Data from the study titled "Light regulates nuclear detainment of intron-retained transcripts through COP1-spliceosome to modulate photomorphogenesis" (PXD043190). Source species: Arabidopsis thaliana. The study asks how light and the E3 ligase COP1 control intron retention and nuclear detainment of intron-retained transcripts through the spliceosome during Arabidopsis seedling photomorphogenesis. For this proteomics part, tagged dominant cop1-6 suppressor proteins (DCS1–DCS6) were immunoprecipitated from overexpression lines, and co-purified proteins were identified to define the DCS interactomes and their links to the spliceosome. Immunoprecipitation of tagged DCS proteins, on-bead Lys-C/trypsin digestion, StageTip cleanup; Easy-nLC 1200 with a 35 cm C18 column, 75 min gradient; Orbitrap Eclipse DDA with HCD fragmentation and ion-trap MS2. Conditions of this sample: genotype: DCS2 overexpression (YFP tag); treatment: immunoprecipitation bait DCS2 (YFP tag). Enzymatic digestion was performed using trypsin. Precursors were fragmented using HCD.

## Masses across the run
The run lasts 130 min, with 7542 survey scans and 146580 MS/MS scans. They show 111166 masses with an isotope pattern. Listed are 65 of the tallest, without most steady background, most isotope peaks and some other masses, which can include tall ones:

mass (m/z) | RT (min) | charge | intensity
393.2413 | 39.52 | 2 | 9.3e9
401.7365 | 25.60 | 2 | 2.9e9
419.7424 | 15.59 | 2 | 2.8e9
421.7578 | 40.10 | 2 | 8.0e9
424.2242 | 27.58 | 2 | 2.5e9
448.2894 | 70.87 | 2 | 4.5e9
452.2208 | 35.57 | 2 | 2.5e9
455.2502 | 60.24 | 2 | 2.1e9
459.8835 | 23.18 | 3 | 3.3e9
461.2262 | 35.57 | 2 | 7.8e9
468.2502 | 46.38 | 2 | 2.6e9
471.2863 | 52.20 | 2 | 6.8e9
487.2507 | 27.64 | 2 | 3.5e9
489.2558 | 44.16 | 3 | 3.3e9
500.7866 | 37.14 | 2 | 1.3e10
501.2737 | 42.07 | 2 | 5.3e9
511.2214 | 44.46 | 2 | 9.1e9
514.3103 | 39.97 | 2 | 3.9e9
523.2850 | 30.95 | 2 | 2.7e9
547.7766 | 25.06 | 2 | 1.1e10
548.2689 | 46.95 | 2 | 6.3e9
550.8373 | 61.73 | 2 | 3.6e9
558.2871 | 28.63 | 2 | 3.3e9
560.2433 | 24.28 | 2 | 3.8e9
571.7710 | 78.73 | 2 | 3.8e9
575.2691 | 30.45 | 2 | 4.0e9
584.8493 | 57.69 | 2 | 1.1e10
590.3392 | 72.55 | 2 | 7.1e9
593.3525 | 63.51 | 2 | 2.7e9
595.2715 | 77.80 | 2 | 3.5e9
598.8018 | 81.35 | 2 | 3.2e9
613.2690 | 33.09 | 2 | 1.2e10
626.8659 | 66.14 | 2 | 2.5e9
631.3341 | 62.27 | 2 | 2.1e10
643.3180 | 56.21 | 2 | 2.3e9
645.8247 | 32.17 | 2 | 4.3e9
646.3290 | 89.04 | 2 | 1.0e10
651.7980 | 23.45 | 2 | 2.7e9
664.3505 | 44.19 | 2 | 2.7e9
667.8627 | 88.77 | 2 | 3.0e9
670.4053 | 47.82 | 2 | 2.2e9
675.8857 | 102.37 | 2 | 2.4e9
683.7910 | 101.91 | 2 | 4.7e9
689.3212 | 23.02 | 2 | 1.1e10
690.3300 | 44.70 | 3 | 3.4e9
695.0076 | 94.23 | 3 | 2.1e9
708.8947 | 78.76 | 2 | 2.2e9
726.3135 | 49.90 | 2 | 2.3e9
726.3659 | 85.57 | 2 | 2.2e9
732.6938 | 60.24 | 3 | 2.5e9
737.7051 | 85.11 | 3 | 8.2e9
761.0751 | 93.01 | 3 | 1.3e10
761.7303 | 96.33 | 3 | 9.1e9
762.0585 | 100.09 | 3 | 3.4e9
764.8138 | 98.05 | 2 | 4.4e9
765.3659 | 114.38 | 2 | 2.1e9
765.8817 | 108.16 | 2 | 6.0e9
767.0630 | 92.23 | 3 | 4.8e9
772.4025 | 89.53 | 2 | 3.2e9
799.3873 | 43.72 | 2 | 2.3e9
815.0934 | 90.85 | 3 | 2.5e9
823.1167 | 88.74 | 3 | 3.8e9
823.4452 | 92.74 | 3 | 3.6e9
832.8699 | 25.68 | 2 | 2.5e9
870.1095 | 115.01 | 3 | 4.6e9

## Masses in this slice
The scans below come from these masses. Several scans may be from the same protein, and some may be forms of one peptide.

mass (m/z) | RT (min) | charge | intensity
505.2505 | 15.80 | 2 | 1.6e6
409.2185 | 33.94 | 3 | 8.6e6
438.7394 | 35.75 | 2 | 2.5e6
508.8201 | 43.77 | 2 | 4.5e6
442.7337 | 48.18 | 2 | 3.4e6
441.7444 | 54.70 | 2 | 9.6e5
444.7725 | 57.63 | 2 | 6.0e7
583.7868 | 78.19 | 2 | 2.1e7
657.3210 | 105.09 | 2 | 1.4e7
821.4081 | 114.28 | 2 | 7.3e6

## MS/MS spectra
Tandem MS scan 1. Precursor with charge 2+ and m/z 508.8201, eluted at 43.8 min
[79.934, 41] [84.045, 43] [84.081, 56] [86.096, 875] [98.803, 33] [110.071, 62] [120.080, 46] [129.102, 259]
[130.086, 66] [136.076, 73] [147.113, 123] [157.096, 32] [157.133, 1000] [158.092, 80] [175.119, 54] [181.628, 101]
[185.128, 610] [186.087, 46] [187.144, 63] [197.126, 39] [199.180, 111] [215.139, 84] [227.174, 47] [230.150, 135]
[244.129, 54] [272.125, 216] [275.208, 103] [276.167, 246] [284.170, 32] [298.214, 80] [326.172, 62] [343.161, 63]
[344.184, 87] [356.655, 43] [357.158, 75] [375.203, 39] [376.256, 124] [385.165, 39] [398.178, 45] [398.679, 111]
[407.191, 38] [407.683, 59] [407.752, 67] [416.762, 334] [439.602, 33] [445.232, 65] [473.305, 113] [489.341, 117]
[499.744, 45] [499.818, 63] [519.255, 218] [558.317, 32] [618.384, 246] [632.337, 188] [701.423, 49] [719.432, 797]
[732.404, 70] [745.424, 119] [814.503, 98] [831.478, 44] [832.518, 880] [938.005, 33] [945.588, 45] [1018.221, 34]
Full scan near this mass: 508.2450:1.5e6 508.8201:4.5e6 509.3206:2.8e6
Interpretation: ALLTELTKK
Confidence: firm
Protein: Cysteine-rich repeat secretory protein 38 (CRRSP38, Q9LRJ9)
Ion assignments:
immonium E-H2O	84.045
immonium K-NH3	84.081
immonium L/I	86.096
y1-H2O	129.102
y1-NH3	130.086
y1	147.113
a2	157.133
b2	185.128
internal LT-CO	187.144
internal LL-CO	199.180
internal LT	215.139
internal LL	227.174
internal TK	230.150
y2	275.208
b3	298.214
internal LTE-H2O	326.172
internal LTE	344.184
y3	376.256
y7-H2O^2	407.752
y7^2	416.762
internal TELT	445.232
y8^2	473.305
y4	489.341
prec-H2O^2	499.818
y5	618.384
y6-H2O	701.423
y6	719.432
y7-H2O	814.503
y7	832.518

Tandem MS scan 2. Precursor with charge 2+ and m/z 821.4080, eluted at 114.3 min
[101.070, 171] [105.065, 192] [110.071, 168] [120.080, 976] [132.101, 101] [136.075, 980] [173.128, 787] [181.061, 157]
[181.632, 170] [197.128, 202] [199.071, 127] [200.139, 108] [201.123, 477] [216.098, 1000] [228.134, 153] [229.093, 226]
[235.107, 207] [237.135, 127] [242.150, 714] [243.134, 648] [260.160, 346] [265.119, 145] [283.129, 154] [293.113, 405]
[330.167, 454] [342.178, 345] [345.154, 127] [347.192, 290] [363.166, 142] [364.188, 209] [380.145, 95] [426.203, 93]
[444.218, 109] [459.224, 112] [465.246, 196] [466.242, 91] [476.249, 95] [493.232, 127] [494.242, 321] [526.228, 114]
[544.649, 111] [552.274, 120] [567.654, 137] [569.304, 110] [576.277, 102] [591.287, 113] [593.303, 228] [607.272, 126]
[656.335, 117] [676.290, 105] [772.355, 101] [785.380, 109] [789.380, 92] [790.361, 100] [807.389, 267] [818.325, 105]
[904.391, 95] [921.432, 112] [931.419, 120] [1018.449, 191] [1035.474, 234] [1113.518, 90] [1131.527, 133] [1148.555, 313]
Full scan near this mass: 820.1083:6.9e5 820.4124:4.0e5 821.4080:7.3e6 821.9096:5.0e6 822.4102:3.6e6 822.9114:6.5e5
Interpretation: SLYESNLNNLFSQL
Confidence: firm
Protein: Cysteine-rich repeat secretory protein 38 (CRRSP38, Q9LRJ9)
Ion assignments:
immonium Q	101.070
immonium F	120.080
y1	132.101
immonium Y	136.075
a2	173.128
internal NL-CO	200.139
b2	201.123
internal SQ	216.098
internal NL	228.134
internal NN	229.093
internal FS	235.107
y2-H2O	242.150
y2-NH3	243.134
y2	260.160
internal YE-CO	265.119
internal YE	293.113
y3-NH3	330.167
internal NLN	342.178
internal FSQ-H2O	345.154
y3	347.192
internal FSQ	363.166
b3	364.188
internal YES	380.145
y4-H2O	476.249
b4	493.232
b6-H2O	676.290
b7-H2O	789.380
b7-NH3	790.361
b7	807.389
b8	921.432
b9-NH3	1018.449
b9	1035.474
b10-NH3	1131.527
b10	1148.555

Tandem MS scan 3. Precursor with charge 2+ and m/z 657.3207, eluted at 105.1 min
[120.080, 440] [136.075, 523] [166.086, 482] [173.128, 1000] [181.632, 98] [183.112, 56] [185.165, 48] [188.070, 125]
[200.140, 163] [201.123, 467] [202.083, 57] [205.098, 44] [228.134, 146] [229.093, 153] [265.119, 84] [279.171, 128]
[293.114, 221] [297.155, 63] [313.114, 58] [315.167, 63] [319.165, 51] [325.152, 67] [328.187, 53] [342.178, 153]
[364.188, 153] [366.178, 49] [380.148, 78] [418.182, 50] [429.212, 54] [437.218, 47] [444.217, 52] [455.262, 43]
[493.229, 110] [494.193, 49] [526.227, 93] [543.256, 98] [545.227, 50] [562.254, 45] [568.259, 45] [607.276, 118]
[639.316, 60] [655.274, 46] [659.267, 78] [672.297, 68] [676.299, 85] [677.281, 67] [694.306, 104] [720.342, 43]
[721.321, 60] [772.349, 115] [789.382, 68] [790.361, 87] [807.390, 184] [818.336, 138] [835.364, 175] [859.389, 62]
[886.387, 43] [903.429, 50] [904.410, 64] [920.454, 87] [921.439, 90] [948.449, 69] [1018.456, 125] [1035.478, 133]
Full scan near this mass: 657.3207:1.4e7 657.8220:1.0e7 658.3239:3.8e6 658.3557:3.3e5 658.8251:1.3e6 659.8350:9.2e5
Compared with scan 2, the neutral mass is about 328.17 Da lighter. Recurring here: scan 2's b2, b3, b4, b7, b8 and b9.
Interpretation: SLYESNLNNLF
Confidence: firm
Protein: Cysteine-rich repeat secretory protein 38 (CRRSP38, Q9LRJ9)
Ion assignments:
immonium F	120.080
immonium Y	136.075
y1	166.086
a2	173.128
b2-H2O	183.112
internal NL-CO	200.140
b2	201.123
internal SN	202.083
internal NL	228.134
internal NN	229.093
internal YE-CO	265.119
y2	279.171
internal YE	293.114
internal SNL-H2O	297.155
internal SNL	315.167
internal NLN	342.178
b3	364.188
internal YES	380.148
internal SNLN	429.212
internal LNNL	455.262
b4	493.229
internal YESN	494.193
b5-H2O	562.254
b6-H2O	676.299
b6-NH3	677.281
b6	694.306
b7-H2O	789.382
b7-NH3	790.361
b7	807.390
b8-H2O	903.429
b8-NH3	904.410
b8	921.439
b9-NH3	1018.456
b9	1035.478

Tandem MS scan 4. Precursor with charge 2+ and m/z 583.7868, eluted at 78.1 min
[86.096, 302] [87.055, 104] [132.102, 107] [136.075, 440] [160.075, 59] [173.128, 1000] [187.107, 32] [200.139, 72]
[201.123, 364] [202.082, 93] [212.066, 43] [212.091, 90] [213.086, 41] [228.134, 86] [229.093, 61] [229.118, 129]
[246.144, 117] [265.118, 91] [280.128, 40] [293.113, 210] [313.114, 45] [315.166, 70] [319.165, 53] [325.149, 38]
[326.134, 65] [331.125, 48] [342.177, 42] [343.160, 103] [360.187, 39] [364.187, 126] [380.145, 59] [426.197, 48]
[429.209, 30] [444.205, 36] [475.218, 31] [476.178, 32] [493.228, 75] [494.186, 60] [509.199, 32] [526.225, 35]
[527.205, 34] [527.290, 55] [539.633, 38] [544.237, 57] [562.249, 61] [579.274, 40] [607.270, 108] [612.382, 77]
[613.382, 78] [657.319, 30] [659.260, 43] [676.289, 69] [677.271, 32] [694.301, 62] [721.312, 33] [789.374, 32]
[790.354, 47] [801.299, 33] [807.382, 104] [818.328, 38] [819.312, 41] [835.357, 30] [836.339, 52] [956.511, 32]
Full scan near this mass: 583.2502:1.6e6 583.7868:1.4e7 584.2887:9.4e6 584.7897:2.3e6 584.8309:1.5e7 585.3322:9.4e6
Compared with scan 3, this peptide measures about 147.07 Da lighter. Shared peaks include scan 3's b2, b3, b4, b6 and b7. Shifted by that mass: scan 3's y2 to 132.102 (y1 here).
Interpretation: SLYESNLNNL
Confidence: firm
Protein: Cysteine-rich repeat secretory protein 38 (CRRSP38, Q9LRJ9)
Ion assignments:
immonium L/I	86.096
immonium N	87.055
y1	132.102
immonium Y	136.075
a2	173.128
b2	201.123
internal SN	202.082
y2-H2O	228.134
internal NN	229.093
y2-NH3	229.118
y2	246.144
internal YE-CO	265.118
internal YE	293.113
internal ESN-H2O	313.114
internal SNL	315.166
internal ESN	331.125
y3-H2O	342.177
y3-NH3	343.160
y3	360.187
b3	364.187
internal YES	380.145
internal SNLN	429.209
internal ESNL	444.205
b4-H2O	475.218
b4	493.228
internal YESN	494.186
b5-H2O	562.249
y6-NH3	657.319
b6-H2O	676.289
b6-NH3	677.271
b6	694.301
b7-H2O	789.374
b7-NH3	790.354
b7	807.382

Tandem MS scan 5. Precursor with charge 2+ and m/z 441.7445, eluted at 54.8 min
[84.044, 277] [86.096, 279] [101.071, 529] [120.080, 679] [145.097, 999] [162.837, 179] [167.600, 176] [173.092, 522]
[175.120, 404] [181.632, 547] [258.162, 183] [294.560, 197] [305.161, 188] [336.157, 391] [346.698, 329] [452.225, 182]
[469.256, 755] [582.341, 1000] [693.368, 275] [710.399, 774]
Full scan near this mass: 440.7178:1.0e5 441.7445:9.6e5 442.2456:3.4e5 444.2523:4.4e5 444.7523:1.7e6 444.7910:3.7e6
Interpretation: TAQIFFR
Confidence: good
Protein: ABC transporter C family member 4 (ABCC4, Q7DM58)
Ion assignments:
immonium Q-NH3	84.044
immonium L/I	86.096
immonium Q	101.071
immonium F	120.080
a2	145.097
b2	173.092
y1	175.120
y2-NH3	305.161
y3-NH3	452.225
y3	469.256
y4	582.341
y5-NH3	693.368
y5	710.399

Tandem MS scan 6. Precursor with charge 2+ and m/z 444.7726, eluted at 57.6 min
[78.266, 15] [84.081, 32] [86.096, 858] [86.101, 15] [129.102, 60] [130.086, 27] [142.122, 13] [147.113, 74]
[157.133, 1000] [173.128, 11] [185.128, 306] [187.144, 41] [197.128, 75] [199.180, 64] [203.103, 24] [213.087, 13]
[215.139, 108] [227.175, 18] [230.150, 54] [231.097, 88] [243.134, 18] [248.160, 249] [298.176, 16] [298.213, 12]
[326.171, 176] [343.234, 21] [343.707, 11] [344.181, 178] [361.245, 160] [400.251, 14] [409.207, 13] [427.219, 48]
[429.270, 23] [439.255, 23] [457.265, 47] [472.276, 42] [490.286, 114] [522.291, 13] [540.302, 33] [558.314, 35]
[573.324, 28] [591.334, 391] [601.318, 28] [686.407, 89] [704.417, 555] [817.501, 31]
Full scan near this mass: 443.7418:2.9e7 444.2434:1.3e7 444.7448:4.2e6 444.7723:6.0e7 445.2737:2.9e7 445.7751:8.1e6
Compared with scan 1, the neutral mass is about 128.10 Da lighter. Recurring here: that scan's b2, b3 and y1. Shifted by that mass: scan 1's y3 to 248.160 (y2 here), y4 to 361.245 (y3 here), y5 to 490.286 (y4 here), y6 to 591.334 (y5 here), y7 to 704.417 (y6 here).
Interpretation: ALLTELTK
Confidence: firm
Protein: Cysteine-rich repeat secretory protein 38 (CRRSP38, Q9LRJ9)
Ion assignments:
immonium K-NH3	84.081
immonium L/I	86.096
y1-H2O	129.102
y1-NH3	130.086
y1	147.113
a2	157.133
b2	185.128
internal LT-CO	187.144
internal LT-H2O	197.128
internal LL-CO	199.180
internal TE-CO	203.103
internal TE-H2O	213.087
internal LT	215.139
internal LL	227.175
y2-H2O	230.150
internal TE	231.097
internal EL	243.134
y2	248.160
b3	298.213
internal LTE-H2O	326.171
y3-H2O	343.234
y6-H2O^2	343.707
internal LTE	344.181
y3	361.245
y7-H2O^2	400.251
internal LLTE	457.265
y4-H2O	472.276
y4	490.286
y5-H2O	573.324
y5	591.334
y6-H2O	686.407
y6	704.417
y7	817.501

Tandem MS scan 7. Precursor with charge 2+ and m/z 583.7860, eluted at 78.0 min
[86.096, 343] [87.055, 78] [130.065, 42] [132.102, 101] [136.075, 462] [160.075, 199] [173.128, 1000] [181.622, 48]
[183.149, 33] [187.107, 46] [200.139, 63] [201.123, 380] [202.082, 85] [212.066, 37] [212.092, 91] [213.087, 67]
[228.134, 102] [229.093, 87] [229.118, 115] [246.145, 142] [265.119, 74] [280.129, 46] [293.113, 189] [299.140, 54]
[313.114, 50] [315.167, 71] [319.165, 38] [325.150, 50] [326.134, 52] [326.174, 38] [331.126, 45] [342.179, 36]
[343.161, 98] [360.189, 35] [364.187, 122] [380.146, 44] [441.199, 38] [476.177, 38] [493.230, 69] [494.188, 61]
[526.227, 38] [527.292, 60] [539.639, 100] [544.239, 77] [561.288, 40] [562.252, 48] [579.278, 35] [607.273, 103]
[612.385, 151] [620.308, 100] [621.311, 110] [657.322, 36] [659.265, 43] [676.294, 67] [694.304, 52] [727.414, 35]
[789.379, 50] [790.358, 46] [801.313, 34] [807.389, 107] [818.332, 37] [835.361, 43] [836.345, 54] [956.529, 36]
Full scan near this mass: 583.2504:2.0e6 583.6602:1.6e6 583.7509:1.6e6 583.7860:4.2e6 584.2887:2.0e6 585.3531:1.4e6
The same precursor as scan 4 and at about the same time. Recurring here: scan 4's b2, b3, b4, b6, b7, y1, y2 and y3.
Interpretation: SLYESNLNNL
Confidence: firm
Protein: Cysteine-rich repeat secretory protein 38 (CRRSP38, Q9LRJ9)
Ion assignments:
immonium L/I	86.096
immonium N	87.055
y1	132.102
immonium Y	136.075
a2	173.128
b2	201.123
internal SN	202.082
y2-H2O	228.134
internal NN	229.093
y2-NH3	229.118
y2	246.145
internal YE-CO	265.119
internal YE	293.113
internal ESN-H2O	313.114
internal SNL	315.167
internal ESN	331.126
y3-H2O	342.179
y3-NH3	343.161
y3	360.189
b3	364.187
internal YES	380.146
b4	493.230
internal YESN	494.188
b5-H2O	562.252
y6-NH3	657.322
b6-H2O	676.294
b6	694.304
b7-H2O	789.379
b7-NH3	790.358
b7	807.389

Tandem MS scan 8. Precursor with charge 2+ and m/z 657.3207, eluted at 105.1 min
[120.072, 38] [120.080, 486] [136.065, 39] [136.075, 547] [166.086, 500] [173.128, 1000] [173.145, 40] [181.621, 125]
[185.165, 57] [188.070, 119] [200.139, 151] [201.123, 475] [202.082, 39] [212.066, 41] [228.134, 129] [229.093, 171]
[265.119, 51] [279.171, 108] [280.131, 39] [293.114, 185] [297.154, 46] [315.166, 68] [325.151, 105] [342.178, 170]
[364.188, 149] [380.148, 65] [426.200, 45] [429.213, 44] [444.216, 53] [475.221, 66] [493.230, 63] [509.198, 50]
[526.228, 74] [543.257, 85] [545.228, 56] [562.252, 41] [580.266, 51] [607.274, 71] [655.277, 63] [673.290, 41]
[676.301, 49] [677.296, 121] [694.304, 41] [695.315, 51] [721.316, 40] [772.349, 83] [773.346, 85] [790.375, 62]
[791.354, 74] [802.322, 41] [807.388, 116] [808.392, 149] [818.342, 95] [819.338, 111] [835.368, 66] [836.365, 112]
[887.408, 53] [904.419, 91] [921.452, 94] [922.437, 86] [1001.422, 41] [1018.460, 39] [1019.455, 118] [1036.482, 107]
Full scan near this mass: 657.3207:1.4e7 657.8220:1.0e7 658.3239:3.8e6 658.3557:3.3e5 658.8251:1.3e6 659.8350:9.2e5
The same precursor as scan 3 and at about the same time. Shared peaks include that scan's b2, b3, b4, b6, b7, y1 and y2.
Interpretation: SLYESNLNNLF
Confidence: firm
Protein: Cysteine-rich repeat secretory protein 38 (CRRSP38, Q9LRJ9)
Ion assignments:
immonium F	120.080
immonium Y	136.075
y1	166.086
a2	173.128
internal NL-CO	200.139
b2	201.123
internal SN	202.082
internal NL	228.134
internal NN	229.093
internal YE-CO	265.119
y2	279.171
internal YE	293.114
internal SNL-H2O	297.154
internal SNL	315.166
internal NLN	342.178
b3	364.188
internal YES	380.148
internal SNLN	429.213
b4-H2O	475.221
b4	493.230
b5-H2O	562.252
b5	580.266
b6-H2O	676.301
b6	694.304
b7	807.388

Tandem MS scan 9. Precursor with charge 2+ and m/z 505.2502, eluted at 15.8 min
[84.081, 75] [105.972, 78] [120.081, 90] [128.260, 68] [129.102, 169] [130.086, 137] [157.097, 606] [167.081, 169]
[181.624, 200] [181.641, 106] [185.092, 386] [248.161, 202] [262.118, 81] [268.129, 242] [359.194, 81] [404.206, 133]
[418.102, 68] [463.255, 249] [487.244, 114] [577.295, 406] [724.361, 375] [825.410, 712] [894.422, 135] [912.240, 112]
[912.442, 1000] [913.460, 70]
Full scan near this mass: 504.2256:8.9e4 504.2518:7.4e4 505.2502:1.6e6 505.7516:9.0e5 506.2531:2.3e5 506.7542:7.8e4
Interpretation: PSTFNSQTK
Confidence: firm
Protein: Cysteine-rich repeat secretory protein 38 (CRRSP38, Q9LRJ9)
Ion assignments:
immonium K-NH3	84.081
immonium F	120.081
y1-H2O	129.102
y1-NH3	130.086
a2	157.097
b2-H2O	167.081
b2	185.092
y2	248.161
internal FN	262.118
b3-H2O	268.129
y3-NH3	359.194
y7-H2O^2	404.206
y4	463.255
y5	577.295
y6	724.361
y7	825.410
y8	912.442

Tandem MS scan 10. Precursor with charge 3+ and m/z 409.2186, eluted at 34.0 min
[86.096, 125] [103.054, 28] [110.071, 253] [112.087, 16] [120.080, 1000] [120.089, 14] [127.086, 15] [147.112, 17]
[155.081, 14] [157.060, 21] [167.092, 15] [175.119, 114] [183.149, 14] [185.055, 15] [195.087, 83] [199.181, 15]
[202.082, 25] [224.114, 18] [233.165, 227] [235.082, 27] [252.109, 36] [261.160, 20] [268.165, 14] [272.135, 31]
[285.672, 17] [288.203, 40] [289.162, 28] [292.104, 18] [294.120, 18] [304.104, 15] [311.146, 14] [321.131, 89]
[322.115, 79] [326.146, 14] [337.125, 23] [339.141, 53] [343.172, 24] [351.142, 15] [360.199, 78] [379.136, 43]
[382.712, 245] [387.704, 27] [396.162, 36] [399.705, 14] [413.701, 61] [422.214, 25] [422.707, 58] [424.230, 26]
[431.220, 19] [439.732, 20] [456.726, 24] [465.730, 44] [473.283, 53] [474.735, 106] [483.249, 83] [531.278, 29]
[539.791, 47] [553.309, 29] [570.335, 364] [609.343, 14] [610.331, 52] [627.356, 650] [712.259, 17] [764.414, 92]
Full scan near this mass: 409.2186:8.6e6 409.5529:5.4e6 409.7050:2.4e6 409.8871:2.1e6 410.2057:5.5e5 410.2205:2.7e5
Interpretation: FLSNHGPLANR
Confidence: firm
Protein: Large ribosomal subunit protein uL16x (RPL10C, Q93W22)
Ion assignments:
immonium L/I	86.096
immonium H	110.071
immonium R-NH3	112.087
immonium F	120.080
internal GP-CO	127.086
internal GP	155.081
internal HG-CO	167.092
y1	175.119
internal HG	195.087
internal SN	202.082
internal NH-CO	224.114
a2	233.165
internal NH	252.109
b2	261.160
internal GPL	268.165
y2-NH3	272.135
y5^2	285.672
y2	289.162
internal SNH-H2O	321.131
internal SNH	339.141
y3-NH3	343.172
y3	360.199
y7^2	382.712
internal SNHG	396.162
y8-NH3^2	431.220
y8^2	439.732
y4	473.283
y9-NH3^2	474.735
y9^2	483.249
y10-NH3^2	531.278
y10^2	539.791
y5-NH3	553.309
y5	570.335
y6-NH3	610.331
y6	627.356
y7	764.414

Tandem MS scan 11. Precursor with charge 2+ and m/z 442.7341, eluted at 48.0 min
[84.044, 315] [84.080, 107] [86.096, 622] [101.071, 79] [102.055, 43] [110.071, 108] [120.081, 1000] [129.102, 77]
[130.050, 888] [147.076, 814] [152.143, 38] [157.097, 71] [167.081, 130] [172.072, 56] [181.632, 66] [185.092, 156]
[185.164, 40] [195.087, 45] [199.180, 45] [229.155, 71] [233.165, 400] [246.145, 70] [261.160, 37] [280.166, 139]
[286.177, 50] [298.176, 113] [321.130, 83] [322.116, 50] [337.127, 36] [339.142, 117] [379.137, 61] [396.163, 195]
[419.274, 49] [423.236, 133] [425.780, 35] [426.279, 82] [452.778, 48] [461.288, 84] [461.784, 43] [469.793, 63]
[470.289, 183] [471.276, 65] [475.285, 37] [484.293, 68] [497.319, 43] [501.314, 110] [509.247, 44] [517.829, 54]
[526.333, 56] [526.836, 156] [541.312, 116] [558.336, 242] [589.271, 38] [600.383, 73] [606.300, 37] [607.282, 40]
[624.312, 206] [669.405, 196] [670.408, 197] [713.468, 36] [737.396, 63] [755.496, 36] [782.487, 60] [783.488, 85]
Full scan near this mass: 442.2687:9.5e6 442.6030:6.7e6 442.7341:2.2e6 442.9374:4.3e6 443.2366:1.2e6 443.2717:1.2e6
Compared with scan 10, the neutral mass is about 341.18 Da lighter. The peaks in common include that scan's b2. Moved by the same mass: scan 10's y5 to 229.155 (y2 here), y6 to 286.177 (y3 here), y7 to 423.236 (y4 here).
Interpretation: FLSNHGPL
Confidence: fair
Protein: Large ribosomal subunit protein uL16x (RPL10C, Q93W22), if the peptide is right
Ion assignments:
immonium L/I	86.096
immonium H	110.071
immonium F	120.081
y2	229.155
a2	233.165
b2	261.160
y3	286.177
internal SNH-H2O	321.130
internal SNH	339.142
internal SNHG	396.163
y4	423.236
y6-H2O	606.300
y6-NH3	607.282
y6	624.312
y7	737.396

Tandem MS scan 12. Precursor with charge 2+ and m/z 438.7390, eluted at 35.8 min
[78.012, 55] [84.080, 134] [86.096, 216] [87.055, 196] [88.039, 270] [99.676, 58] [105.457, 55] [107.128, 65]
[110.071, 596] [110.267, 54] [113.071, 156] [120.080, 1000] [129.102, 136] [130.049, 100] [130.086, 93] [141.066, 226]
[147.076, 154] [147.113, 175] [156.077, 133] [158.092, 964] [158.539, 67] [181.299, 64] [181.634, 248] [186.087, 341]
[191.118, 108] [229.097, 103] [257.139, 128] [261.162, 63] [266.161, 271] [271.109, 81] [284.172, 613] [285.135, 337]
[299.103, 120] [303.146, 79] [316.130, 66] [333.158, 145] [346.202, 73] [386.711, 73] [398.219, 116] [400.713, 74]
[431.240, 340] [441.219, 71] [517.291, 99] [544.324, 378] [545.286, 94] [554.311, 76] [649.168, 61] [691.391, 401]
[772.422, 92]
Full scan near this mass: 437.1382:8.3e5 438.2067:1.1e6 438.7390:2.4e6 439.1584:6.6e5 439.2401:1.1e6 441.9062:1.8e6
Interpretation: NAFLFHK
Confidence: firm
Protein: Cysteine-rich repeat secretory protein 38 (CRRSP38, Q9LRJ9)
Ion assignments:
immonium K-NH3	84.080
immonium L/I	86.096
a1	87.055
immonium H	110.071
immonium F	120.080
y1-H2O	129.102
y1-NH3	130.086
y1	147.113
a2	158.092
b2	186.087
internal FH-CO	257.139
internal FL	261.162
y2-H2O	266.161
y2	284.172
internal FH	285.135
b3-NH3	316.130
b3	333.158
y5^2	346.202
internal LFH	398.219
y3	431.240
y4	544.324
internal FLFH	545.286
y5	691.391

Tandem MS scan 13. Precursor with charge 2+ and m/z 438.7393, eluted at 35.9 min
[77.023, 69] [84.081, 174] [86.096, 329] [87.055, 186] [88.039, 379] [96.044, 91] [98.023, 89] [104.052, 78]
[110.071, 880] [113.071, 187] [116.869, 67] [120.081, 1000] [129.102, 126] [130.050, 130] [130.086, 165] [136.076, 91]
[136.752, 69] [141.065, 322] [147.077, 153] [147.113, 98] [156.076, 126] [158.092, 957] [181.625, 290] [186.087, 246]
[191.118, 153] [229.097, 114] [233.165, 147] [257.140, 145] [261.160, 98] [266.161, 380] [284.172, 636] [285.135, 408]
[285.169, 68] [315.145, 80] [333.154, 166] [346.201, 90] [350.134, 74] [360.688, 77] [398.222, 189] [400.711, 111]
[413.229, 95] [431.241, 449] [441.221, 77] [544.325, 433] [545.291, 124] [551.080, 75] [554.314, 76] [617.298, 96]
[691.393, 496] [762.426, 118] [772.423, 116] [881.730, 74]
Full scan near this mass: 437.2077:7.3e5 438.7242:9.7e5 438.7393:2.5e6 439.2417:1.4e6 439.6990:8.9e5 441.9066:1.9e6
The same precursor as scan 12 and at about the same time. The peaks in common include that scan's b2, b3, y1, y2, y3, y4, y5 and y5^2.
Interpretation: NAFLFHK
Confidence: firm
Protein: Cysteine-rich repeat secretory protein 38 (CRRSP38, Q9LRJ9)
Ion assignments:
immonium K-NH3	84.081
immonium L/I	86.096
a1	87.055
immonium H	110.071
immonium F	120.081
y1-H2O	129.102
y1-NH3	130.086
y1	147.113
a2	158.092
b2	186.087
internal FL-CO	233.165
internal FH-CO	257.140
internal FL	261.160
y2-H2O	266.161
y2	284.172
internal FH	285.135
b3-H2O	315.145
b3	333.154
y5^2	346.201
y3-H2O	413.229
y3	431.241
y4	544.325
internal FLFH	545.291
y5	691.393
y6	762.426

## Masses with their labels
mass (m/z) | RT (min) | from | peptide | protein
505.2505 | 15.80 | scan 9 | PSTFNSQTK | CRRSP38
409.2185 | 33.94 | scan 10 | FLSNHGPLANR | RPL10C
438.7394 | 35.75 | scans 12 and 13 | NAFLFHK | CRRSP38
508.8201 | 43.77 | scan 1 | ALLTELTKK | CRRSP38
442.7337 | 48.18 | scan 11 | FLSNHGPL (uncertain) | RPL10C, if the peptide is right
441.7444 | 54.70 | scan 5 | TAQIFFR | ABCC4
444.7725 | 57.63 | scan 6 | ALLTELTK | CRRSP38
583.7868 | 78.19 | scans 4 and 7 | SLYESNLNNL | CRRSP38
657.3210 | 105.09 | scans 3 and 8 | SLYESNLNNLF | CRRSP38
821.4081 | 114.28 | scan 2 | SLYESNLNNLFSQL | CRRSP38

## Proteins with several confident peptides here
- Scans 1, 2, 3, 4, 6, 7, 8, 9, 12 and 13: 7 peptides of Cysteine-rich repeat secretory protein 38 (CRRSP38, Q9LRJ9). These scans cover residues 32-38, 50-63 and 157-174 of its 252 residues.